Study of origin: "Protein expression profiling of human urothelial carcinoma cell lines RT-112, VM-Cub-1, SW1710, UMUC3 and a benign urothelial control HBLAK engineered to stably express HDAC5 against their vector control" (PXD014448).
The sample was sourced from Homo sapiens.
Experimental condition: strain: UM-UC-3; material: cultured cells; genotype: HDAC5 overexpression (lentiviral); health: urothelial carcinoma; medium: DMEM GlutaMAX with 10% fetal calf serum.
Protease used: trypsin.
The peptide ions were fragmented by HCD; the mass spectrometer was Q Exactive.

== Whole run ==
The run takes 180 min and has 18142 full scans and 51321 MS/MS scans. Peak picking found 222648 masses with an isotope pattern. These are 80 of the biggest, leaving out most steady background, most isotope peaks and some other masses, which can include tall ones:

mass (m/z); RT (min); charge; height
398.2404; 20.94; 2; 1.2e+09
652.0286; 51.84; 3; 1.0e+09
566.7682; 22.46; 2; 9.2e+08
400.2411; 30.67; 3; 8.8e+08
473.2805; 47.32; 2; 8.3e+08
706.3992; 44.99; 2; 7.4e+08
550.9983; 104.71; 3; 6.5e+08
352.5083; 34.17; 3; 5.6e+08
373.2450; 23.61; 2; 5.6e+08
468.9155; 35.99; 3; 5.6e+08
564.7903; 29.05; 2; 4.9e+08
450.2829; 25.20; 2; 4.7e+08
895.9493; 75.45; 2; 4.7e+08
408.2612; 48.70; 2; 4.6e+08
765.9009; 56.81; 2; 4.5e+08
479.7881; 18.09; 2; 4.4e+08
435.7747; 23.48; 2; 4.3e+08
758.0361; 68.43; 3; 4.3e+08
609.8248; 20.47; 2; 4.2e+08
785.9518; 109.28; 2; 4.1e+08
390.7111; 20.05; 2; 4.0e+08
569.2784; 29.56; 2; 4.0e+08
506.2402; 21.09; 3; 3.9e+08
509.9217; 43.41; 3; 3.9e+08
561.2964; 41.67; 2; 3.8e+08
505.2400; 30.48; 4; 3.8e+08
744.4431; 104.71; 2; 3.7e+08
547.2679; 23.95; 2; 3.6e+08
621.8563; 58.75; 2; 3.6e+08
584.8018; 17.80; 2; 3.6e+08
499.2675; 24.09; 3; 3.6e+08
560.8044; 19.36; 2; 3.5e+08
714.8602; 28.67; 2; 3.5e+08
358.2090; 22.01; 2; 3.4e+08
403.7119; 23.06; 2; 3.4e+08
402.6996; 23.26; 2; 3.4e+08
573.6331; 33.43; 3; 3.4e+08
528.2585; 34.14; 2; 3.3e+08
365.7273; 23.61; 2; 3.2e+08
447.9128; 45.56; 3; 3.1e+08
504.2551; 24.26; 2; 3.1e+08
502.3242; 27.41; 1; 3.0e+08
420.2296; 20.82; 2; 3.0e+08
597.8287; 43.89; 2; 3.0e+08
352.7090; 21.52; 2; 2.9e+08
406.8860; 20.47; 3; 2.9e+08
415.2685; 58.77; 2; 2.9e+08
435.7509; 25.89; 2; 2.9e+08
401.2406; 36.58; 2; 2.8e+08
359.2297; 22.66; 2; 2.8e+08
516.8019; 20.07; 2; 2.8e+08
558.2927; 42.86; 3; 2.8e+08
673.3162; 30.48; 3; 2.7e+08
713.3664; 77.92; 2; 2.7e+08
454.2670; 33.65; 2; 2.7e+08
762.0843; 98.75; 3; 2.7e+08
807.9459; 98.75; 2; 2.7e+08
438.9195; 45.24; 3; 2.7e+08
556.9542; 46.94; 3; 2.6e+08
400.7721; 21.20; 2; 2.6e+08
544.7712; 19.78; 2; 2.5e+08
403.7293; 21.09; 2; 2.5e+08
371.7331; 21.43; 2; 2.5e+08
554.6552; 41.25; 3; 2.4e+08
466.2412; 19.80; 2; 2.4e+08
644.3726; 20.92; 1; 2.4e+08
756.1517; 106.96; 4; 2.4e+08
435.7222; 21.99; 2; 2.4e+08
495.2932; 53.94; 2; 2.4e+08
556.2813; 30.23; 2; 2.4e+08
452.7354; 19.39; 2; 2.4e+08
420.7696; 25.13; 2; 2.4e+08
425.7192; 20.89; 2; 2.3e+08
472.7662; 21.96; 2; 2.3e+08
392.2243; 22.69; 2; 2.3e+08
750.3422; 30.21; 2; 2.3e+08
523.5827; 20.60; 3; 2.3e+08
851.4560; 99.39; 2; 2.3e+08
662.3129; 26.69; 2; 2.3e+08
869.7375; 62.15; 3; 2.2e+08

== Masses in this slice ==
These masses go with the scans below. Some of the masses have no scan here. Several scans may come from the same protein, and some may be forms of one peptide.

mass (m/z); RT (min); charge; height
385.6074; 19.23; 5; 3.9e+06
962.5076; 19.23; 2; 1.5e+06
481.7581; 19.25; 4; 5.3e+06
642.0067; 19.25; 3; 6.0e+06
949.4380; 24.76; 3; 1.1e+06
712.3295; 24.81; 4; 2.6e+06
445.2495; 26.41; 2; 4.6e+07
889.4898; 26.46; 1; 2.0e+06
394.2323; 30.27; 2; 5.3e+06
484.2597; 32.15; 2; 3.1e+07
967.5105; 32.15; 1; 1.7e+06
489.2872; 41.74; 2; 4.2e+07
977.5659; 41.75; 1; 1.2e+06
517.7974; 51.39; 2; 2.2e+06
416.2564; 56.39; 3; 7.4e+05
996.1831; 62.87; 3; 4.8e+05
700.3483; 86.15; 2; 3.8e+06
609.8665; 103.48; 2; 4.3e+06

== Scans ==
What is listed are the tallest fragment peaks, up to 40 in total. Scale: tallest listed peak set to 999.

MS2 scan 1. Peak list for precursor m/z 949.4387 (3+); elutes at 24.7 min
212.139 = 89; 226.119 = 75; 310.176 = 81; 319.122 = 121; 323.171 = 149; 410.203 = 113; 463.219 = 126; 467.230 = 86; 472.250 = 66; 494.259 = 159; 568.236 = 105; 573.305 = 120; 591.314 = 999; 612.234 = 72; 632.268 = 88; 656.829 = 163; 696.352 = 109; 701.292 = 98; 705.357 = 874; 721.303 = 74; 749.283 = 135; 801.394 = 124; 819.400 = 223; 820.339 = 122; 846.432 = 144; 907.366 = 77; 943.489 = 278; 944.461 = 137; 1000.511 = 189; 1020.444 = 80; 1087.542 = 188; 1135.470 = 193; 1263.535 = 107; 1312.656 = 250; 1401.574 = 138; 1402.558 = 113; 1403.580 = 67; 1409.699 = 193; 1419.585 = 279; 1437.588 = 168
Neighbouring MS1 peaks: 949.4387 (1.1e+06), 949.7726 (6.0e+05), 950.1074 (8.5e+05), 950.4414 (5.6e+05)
First choice: C[Carbamidomethyl]WGAHHASLDQSSPPQSGPPGTPPSYK, probability 0.99
Peak assignments:
212.139 = 89 (unknown); 226.119 = 75 (PQ internal); 310.176 = 81 (y2); 319.122 = 121 (a2); 323.171 = 149 (PPQ internal); 410.203 = 113 (SPPQ internal); 463.219 = 126 (unknown); 467.230 = 86 (unknown); 472.250 = 66 (y9^2); 494.259 = 159 (y4); 568.236 = 105 (b10^2); 573.305 = 120 (y5-H2O); 591.314 = 999 (y5); 612.234 = 72 (b5); 632.268 = 88 (b11^2); 656.829 = 163 (y13^2); 696.352 = 109 (y14-H2O^2); 701.292 = 98 (unknown); 705.357 = 874 (y14^2); 721.303 = 74 (a6); 749.283 = 135 (b6); 801.394 = 124 (unknown); 819.400 = 223 (unknown); 820.339 = 122 (b7); 846.432 = 144 (y8); 907.366 = 77 (b8); 943.489 = 278 (y9); 944.461 = 137 (unknown); 1000.511 = 189 (y10); 1020.444 = 80 (b9); 1087.542 = 188 (y11); 1135.470 = 193 (b10); 1263.535 = 107 (b11); 1312.656 = 250 (y13); 1401.574 = 138 (unknown); 1402.558 = 113 (unknown); 1403.580 = 67 (unknown); 1409.699 = 193 (y14); 1419.585 = 279 (b13-H2O); 1437.588 = 168 (b13)

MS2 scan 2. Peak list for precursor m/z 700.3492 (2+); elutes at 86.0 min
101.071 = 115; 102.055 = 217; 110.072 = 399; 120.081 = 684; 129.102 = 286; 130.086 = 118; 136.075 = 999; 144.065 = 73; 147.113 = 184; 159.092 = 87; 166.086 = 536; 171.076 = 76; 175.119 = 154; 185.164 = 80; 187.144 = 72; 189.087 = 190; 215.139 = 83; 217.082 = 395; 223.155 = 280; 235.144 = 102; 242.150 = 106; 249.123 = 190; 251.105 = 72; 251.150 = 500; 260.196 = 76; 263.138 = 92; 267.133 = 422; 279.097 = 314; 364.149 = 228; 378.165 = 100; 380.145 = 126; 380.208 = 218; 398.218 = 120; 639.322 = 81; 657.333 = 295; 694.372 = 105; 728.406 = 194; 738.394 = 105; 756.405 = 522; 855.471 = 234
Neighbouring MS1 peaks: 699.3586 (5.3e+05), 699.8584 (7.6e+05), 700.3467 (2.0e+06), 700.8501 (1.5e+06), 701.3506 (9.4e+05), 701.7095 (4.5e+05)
First choice: HLFTTGVVYDTF, probability 0.99
Peak assignments:
101.071 = 115 (unknown); 102.055 = 217 (unknown); 110.072 = 399 (immonium H); 120.081 = 684 (immonium F); 129.102 = 286 (unknown); 130.086 = 118 (unknown); 136.075 = 999 (immonium Y); 144.065 = 73 (unknown); 147.113 = 184 (unknown); 159.092 = 87 (unknown); 166.086 = 536 (y1); 171.076 = 76 (unknown); 175.119 = 154 (unknown); 185.164 = 80 (unknown); 187.144 = 72 (unknown); 189.087 = 190 (DT-CO internal); 215.139 = 83 (unknown); 217.082 = 395 (DT internal); 223.155 = 280 (a2); 235.144 = 102 (VY-CO internal); 242.150 = 106 (unknown); 249.123 = 190 (y2-H2O); 251.105 = 72 (unknown); 251.150 = 500 (b2); 260.196 = 76 (unknown); 263.138 = 92 (VY internal); 267.133 = 422 (y2); 279.097 = 314 (YD internal); 364.149 = 228 (y3-H2O); 378.165 = 100 (VYD internal); 380.145 = 126 (YDT internal); 380.208 = 218 (b3-H2O); 398.218 = 120 (b3); 639.322 = 81 (b6-H2O); 657.333 = 295 (b6); 694.372 = 105 (unknown); 728.406 = 194 (a7); 738.394 = 105 (b7-H2O); 756.405 = 522 (b7); 855.471 = 234 (b8)

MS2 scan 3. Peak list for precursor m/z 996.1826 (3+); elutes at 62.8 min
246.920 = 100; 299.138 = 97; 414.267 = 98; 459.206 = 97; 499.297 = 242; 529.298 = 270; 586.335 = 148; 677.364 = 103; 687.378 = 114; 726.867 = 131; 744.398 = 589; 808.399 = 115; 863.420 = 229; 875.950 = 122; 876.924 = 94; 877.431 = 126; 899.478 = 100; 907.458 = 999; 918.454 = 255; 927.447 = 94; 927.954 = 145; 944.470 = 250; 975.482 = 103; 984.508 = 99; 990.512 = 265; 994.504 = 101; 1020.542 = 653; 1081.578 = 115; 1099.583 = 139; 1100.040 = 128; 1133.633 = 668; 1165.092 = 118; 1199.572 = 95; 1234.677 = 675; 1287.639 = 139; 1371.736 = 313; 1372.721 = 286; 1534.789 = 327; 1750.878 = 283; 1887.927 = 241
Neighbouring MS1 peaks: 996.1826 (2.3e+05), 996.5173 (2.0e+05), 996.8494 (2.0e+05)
First choice: KATLDEIQTVHSEYHTLLYGTSPLNR, probability 0.99
Peak assignments:
246.920 = 100 (unknown); 299.138 = 97 (unknown); 414.267 = 98 (b4); 459.206 = 97 (TLDE internal); 499.297 = 242 (y4); 529.298 = 270 (b5); 586.335 = 148 (y5); 677.364 = 103 (y12-H2O^2); 687.378 = 114 (y6); 726.867 = 131 (b13^2); 744.398 = 589 (y7); 808.399 = 115 (b14^2); 863.420 = 229 (unknown); 875.950 = 122 (y15^2); 876.924 = 94 (b15^2); 877.431 = 126 (b15^2 13C); 899.478 = 100 (b8); 907.458 = 999 (y8); 918.454 = 255 (b16-H2O^2); 927.447 = 94 (b16^2); 927.954 = 145 (b16^2 13C); 944.470 = 250 (y16^2); 975.482 = 103 (b17-NH3^2); 984.508 = 99 (unknown); 990.512 = 265 (precursor-NH3^3); 994.504 = 101 (unknown); 1020.542 = 653 (y9); 1081.578 = 115 (b10-H2O); 1099.583 = 139 (b10); 1100.040 = 128 (y19-NH3^2); 1133.633 = 668 (y10); 1165.092 = 118 (y20^2); 1199.572 = 95 (unknown); 1234.677 = 675 (y11); 1287.639 = 139 (unknown); 1371.736 = 313 (y12); 1372.721 = 286 (unknown); 1534.789 = 327 (y13); 1750.878 = 283 (y15); 1887.927 = 241 (y16)

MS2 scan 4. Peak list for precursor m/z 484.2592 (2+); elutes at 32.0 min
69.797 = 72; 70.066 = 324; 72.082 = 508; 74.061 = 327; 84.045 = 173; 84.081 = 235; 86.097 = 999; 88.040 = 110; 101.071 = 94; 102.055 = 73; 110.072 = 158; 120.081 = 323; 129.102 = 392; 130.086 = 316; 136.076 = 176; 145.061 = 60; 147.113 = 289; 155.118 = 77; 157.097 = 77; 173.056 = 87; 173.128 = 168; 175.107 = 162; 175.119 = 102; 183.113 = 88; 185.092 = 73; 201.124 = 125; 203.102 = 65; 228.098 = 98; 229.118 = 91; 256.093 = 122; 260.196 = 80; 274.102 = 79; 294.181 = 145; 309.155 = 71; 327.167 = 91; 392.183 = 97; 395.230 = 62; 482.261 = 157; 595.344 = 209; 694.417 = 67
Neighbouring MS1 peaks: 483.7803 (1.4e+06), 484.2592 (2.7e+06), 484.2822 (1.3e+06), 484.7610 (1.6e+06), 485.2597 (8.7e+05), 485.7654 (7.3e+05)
First choice: DGTVISTFK, probability 0.99
Peak assignments:
69.797 = 72 (unknown); 70.066 = 324 (unknown); 72.082 = 508 (immonium V); 74.061 = 327 (immonium T); 84.045 = 173 (unknown); 84.081 = 235 (immonium K-NH3); 86.097 = 999 (immonium L/I); 88.040 = 110 (a1); 101.071 = 94 (unknown); 102.055 = 73 (unknown); 110.072 = 158 (unknown); 120.081 = 323 (immonium F); 129.102 = 392 (y1-H2O); 130.086 = 316 (y1-NH3); 136.076 = 176 (unknown); 145.061 = 60 (a2); 147.113 = 289 (y1); 155.118 = 77 (unknown); 157.097 = 77 (unknown); 173.056 = 87 (b2); 173.128 = 168 (TV-CO internal); 175.107 = 162 (unknown); 175.119 = 102 (unknown); 183.113 = 88 (TV-H2O internal); 185.092 = 73 (unknown); 201.124 = 125 (TV internal); 203.102 = 65 (unknown); 228.098 = 98 (unknown); 229.118 = 91 (unknown); 256.093 = 122 (b3-H2O); 260.196 = 80 (unknown); 274.102 = 79 (b3); 294.181 = 145 (y2); 309.155 = 71 (unknown); 327.167 = 91 (unknown); 392.183 = 97 (unknown); 395.230 = 62 (y3); 482.261 = 157 (y4); 595.344 = 209 (y5); 694.417 = 67 (y6)

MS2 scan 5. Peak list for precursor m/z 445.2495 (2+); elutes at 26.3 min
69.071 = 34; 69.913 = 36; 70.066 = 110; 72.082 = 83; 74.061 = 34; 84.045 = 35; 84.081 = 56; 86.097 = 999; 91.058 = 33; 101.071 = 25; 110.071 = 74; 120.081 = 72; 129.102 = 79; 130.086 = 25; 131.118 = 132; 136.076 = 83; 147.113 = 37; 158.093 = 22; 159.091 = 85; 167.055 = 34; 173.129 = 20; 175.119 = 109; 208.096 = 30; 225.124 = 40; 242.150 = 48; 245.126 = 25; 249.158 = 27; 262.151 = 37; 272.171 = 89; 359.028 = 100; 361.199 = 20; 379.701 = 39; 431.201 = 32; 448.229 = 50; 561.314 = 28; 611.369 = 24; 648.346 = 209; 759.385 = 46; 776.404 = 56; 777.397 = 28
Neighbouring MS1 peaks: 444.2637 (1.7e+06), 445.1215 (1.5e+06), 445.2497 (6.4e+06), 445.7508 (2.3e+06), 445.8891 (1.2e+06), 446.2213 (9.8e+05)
First choice: IQSIWSR, probability 0.99
Peak assignments:
69.071 = 34 (unknown); 69.913 = 36 (unknown); 70.066 = 110 (unknown); 72.082 = 83 (unknown); 74.061 = 34 (unknown); 84.045 = 35 (immonium Q-NH3); 84.081 = 56 (unknown); 86.097 = 999 (immonium L/I); 91.058 = 33 (unknown); 101.071 = 25 (immonium Q); 110.071 = 74 (unknown); 120.081 = 72 (unknown); 129.102 = 79 (unknown); 130.086 = 25 (unknown); 131.118 = 132 (unknown); 136.076 = 83 (unknown); 147.113 = 37 (unknown); 158.093 = 22 (y1-NH3); 159.091 = 85 (immonium W); 167.055 = 34 (unknown); 173.129 = 20 (unknown); 175.119 = 109 (y1); 208.096 = 30 (unknown); 225.124 = 40 (b2-NH3); 242.150 = 48 (b2); 245.126 = 25 (y2-NH3); 249.158 = 27 (unknown); 262.151 = 37 (y2); 272.171 = 89 (unknown); 359.028 = 100 (unknown); 361.199 = 20 (unknown); 379.701 = 39 (y6-H2O^2); 431.201 = 32 (y3-NH3); 448.229 = 50 (y3); 561.314 = 28 (y4); 611.369 = 24 (unknown); 648.346 = 209 (y5); 759.385 = 46 (y6-NH3); 776.404 = 56 (y6); 777.397 = 28 (unknown)

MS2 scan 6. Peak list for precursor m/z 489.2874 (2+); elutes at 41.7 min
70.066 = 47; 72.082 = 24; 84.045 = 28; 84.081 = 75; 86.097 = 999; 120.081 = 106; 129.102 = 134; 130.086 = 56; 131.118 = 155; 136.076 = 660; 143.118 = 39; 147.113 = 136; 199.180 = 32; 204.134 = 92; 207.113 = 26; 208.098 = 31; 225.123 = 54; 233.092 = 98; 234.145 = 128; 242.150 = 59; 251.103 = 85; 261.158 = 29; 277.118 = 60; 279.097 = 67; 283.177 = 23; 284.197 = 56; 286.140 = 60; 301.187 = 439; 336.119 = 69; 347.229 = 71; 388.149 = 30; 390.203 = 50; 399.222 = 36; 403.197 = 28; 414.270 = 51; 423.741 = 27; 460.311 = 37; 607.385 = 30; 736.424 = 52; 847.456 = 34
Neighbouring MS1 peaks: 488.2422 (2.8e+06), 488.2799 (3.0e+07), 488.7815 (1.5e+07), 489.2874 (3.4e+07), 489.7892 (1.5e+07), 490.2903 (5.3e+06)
First choice: LQEFLLSK, probability 0.99
Peak assignments:
70.066 = 47 (unknown); 72.082 = 24 (unknown); 84.045 = 28 (immonium E-H2O); 84.081 = 75 (immonium K-NH3); 86.097 = 999 (immonium L/I); 120.081 = 106 (immonium F); 129.102 = 134 (y1-H2O); 130.086 = 56 (y1-NH3); 131.118 = 155 (unknown); 136.076 = 660 (unknown); 143.118 = 39 (unknown); 147.113 = 136 (y1); 199.180 = 32 (unknown); 204.134 = 92 (unknown); 207.113 = 26 (unknown); 208.098 = 31 (unknown); 225.123 = 54 (b2-NH3); 233.092 = 98 (unknown); 234.145 = 128 (y2); 242.150 = 59 (b2); 251.103 = 85 (unknown); 261.158 = 29 (FL internal); 277.118 = 60 (EF internal); 279.097 = 67 (unknown); 283.177 = 23 (unknown); 284.197 = 56 (unknown); 286.140 = 60 (unknown); 301.187 = 439 (unknown); 336.119 = 69 (unknown); 347.229 = 71 (y3); 388.149 = 30 (unknown); 390.203 = 50 (EFL internal); 399.222 = 36 (unknown); 403.197 = 28 (unknown); 414.270 = 51 (unknown); 423.741 = 27 (y7-H2O^2); 460.311 = 37 (y4); 607.385 = 30 (y5); 736.424 = 52 (y6); 847.456 = 34 (y7-NH3)

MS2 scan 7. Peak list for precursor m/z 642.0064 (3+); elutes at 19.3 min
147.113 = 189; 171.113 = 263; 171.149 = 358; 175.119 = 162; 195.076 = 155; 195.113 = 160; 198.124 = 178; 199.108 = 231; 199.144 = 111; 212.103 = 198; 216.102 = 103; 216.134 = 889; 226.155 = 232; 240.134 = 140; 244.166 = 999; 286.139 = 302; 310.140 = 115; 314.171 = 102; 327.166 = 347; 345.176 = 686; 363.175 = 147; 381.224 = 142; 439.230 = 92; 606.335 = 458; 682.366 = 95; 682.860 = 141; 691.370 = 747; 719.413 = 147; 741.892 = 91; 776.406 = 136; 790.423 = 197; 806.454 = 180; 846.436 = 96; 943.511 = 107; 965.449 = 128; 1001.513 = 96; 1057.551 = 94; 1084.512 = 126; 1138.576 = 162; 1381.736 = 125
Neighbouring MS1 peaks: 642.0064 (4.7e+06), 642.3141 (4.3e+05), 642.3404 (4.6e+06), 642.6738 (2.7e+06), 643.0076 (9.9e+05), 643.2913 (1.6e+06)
First choice: SKEPTPGGLNHSLPQHPK, probability 0.99
Peak assignments:
147.113 = 189 (y1); 171.113 = 263 (GL internal); 171.149 = 358 (unknown); 175.119 = 162 (unknown); 195.076 = 155 (unknown); 195.113 = 160 (unknown); 198.124 = 178 (b2-H2O); 199.108 = 231 (b2-NH3); 199.144 = 111 (unknown); 212.103 = 198 (PGG internal); 216.102 = 103 (unknown); 216.134 = 889 (b2); 226.155 = 232 (y2-H2O); 240.134 = 140 (unknown); 244.166 = 999 (y2); 286.139 = 302 (unknown); 310.140 = 115 (unknown); 314.171 = 102 (unknown); 327.166 = 347 (b3-H2O); 345.176 = 686 (b3); 363.175 = 147 (PQH internal); 381.224 = 142 (y3); 439.230 = 92 (PGGLN internal); 606.335 = 458 (y5); 682.366 = 95 (y13-H2O^2); 682.860 = 141 (y13-NH3^2); 691.370 = 747 (y13^2); 719.413 = 147 (y6); 741.892 = 91 (y14^2); 776.406 = 136 (unknown); 790.423 = 197 (y15^2); 806.454 = 180 (y7); 846.436 = 96 (y16-NH3^2); 943.511 = 107 (y8); 965.449 = 128 (unknown); 1001.513 = 96 (unknown); 1057.551 = 94 (y9); 1084.512 = 126 (unknown); 1138.576 = 162 (unknown); 1381.736 = 125 (y13)

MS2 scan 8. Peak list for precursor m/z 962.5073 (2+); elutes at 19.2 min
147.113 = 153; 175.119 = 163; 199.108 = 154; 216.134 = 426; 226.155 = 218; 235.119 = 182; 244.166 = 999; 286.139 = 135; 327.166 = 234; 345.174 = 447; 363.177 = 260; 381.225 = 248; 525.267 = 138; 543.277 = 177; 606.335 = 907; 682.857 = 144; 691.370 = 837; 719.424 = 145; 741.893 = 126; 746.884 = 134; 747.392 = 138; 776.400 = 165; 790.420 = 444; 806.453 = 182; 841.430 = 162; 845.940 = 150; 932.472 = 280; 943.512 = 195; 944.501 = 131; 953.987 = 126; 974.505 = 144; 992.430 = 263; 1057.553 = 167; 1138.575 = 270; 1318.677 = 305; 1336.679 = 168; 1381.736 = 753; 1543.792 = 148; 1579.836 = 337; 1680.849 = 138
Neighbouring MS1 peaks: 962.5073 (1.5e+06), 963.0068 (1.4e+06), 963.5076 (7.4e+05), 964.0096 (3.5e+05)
Same neutral mass as scan 7, at another charge and at about the same time. Shared peaks include that scan's y6, y7, y8, y9, y13, y13^2, y14^2 and y15^2.
First choice: SKEPTPGGLNHSLPQHPK, probability 0.99
Peak assignments:
147.113 = 153 (y1); 175.119 = 163 (unknown); 199.108 = 154 (b2-NH3); 216.134 = 426 (b2); 226.155 = 218 (y2-H2O); 235.119 = 182 (HP internal); 244.166 = 999 (y2); 286.139 = 135 (unknown); 327.166 = 234 (b3-H2O); 345.174 = 447 (b3); 363.177 = 260 (PQH internal); 381.225 = 248 (y3); 525.267 = 138 (b5-H2O); 543.277 = 177 (b5); 606.335 = 907 (y5); 682.857 = 144 (y13-NH3^2); 691.370 = 837 (y13^2); 719.424 = 145 (y6); 741.893 = 126 (y14^2); 746.884 = 134 (unknown); 747.392 = 138 (unknown); 776.400 = 165 (unknown); 790.420 = 444 (y15^2); 806.453 = 182 (y7); 841.430 = 162 (unknown); 845.940 = 150 (y16-H2O^2); 932.472 = 280 (unknown); 943.512 = 195 (y8); 944.501 = 131 (unknown); 953.987 = 126 (precursor-NH3^2); 974.505 = 144 (unknown); 992.430 = 263 (unknown); 1057.553 = 167 (y9); 1138.575 = 270 (unknown); 1318.677 = 305 (b13); 1336.679 = 168 (unknown); 1381.736 = 753 (y13); 1543.792 = 148 (b15); 1579.836 = 337 (y15); 1680.849 = 138 (b16)

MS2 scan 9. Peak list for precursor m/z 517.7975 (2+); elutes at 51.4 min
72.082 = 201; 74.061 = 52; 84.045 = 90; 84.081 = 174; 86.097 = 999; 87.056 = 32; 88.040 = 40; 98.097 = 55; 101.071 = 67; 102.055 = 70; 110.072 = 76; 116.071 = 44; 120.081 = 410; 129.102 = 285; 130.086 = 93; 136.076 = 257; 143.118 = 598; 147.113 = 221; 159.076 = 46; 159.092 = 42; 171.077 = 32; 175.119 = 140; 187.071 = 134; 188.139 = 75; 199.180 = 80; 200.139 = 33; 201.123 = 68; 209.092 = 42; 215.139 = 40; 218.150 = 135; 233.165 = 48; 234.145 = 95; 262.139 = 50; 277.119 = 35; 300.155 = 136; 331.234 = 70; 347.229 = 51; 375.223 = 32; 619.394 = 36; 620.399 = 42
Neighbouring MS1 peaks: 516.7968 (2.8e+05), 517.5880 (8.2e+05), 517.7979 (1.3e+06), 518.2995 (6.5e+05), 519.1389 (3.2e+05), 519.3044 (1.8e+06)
First choice: no reliable match

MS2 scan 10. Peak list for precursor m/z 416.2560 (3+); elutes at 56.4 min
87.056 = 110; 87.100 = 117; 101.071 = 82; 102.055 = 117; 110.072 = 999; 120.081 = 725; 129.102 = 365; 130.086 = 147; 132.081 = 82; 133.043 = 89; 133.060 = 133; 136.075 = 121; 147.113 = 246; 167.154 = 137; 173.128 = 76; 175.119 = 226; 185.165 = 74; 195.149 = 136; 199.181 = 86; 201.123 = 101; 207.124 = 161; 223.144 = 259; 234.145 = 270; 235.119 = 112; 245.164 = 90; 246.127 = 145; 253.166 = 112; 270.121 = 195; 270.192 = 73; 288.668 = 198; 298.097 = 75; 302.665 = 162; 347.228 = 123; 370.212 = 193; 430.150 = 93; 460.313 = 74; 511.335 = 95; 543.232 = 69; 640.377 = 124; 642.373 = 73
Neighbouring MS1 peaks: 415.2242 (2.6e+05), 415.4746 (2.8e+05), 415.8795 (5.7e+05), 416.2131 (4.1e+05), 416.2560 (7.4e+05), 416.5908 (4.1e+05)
Compared with scan 6, this peptide measures about 269.19 Da heavier. The peaks in common include that scan's y1, y2, y3 and y4. Shifted by that mass: that scan's b2 to 511.34 (b4 here).
First choice: LRLQEFLLSK, probability 0.99
Peak assignments:
87.056 = 110 (unknown); 87.100 = 117 (unknown); 101.071 = 82 (immonium Q); 102.055 = 117 (immonium E); 110.072 = 999 (unknown); 120.081 = 725 (immonium F); 129.102 = 365 (y1-H2O); 130.086 = 147 (y1-NH3); 132.081 = 82 (unknown); 133.043 = 89 (unknown); 133.060 = 133 (unknown); 136.075 = 121 (unknown); 147.113 = 246 (y1); 167.154 = 137 (unknown); 173.128 = 76 (unknown); 175.119 = 226 (unknown); 185.165 = 74 (unknown); 195.149 = 136 (unknown); 199.181 = 86 (unknown); 201.123 = 101 (unknown); 207.124 = 161 (unknown); 223.144 = 259 (unknown); 234.145 = 270 (y2); 235.119 = 112 (unknown); 245.164 = 90 (unknown); 246.127 = 145 (unknown); 253.166 = 112 (b2-NH3); 270.121 = 195 (unknown); 270.192 = 73 (b2); 288.668 = 198 (unknown); 298.097 = 75 (unknown); 302.665 = 162 (unknown); 347.228 = 123 (y3); 370.212 = 193 (unknown); 430.150 = 93 (unknown); 460.313 = 74 (y4); 511.335 = 95 (b4); 543.232 = 69 (unknown); 640.377 = 124 (b5); 642.373 = 73 (unknown)

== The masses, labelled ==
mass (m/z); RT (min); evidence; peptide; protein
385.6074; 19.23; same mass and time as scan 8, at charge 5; SKEPTPGGLNHSLPQHPK; HDAC5
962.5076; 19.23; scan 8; SKEPTPGGLNHSLPQHPK; HDAC5
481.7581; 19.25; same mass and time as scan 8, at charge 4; SKEPTPGGLNHSLPQHPK; HDAC5
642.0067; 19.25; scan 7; SKEPTPGGLNHSLPQHPK; HDAC5
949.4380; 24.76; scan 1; C[Carbamidomethyl]WGAHHASLDQSSPPQSGPPGTPPSYK; HDAC5
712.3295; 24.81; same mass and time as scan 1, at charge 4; C[Carbamidomethyl]WGAHHASLDQSSPPQSGPPGTPPSYK; HDAC5
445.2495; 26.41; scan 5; IQSIWSR; HDAC5 (or a close relative)
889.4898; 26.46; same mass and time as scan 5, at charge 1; IQSIWSR; HDAC5 (or a close relative)
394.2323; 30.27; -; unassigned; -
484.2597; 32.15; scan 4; DGTVISTFK; HDAC5
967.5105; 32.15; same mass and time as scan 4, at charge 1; DGTVISTFK; HDAC5
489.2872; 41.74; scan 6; LQEFLLSK; HDAC5 (or a close relative)
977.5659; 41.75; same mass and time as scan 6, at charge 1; LQEFLLSK; HDAC5 (or a close relative)
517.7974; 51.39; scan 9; unassigned; -
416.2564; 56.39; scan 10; LRLQEFLLSK; HDAC5
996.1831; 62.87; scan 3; KATLDEIQTVHSEYHTLLYGTSPLNR; HDAC5
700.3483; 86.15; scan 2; HLFTTGVVYDTF; HDAC5
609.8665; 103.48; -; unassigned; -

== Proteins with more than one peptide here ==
- Scans 1, 2, 3, 4, 5, 6, 7, 8 and 10: 8 peptides of Histone deacetylase 5 (HDAC5, Q9UQL6). These scans cover residues 185-239, 286-294, 679-690, 711-717 and 734-759 of its 1122 residues. 2 of the peptides could also come from a close relative.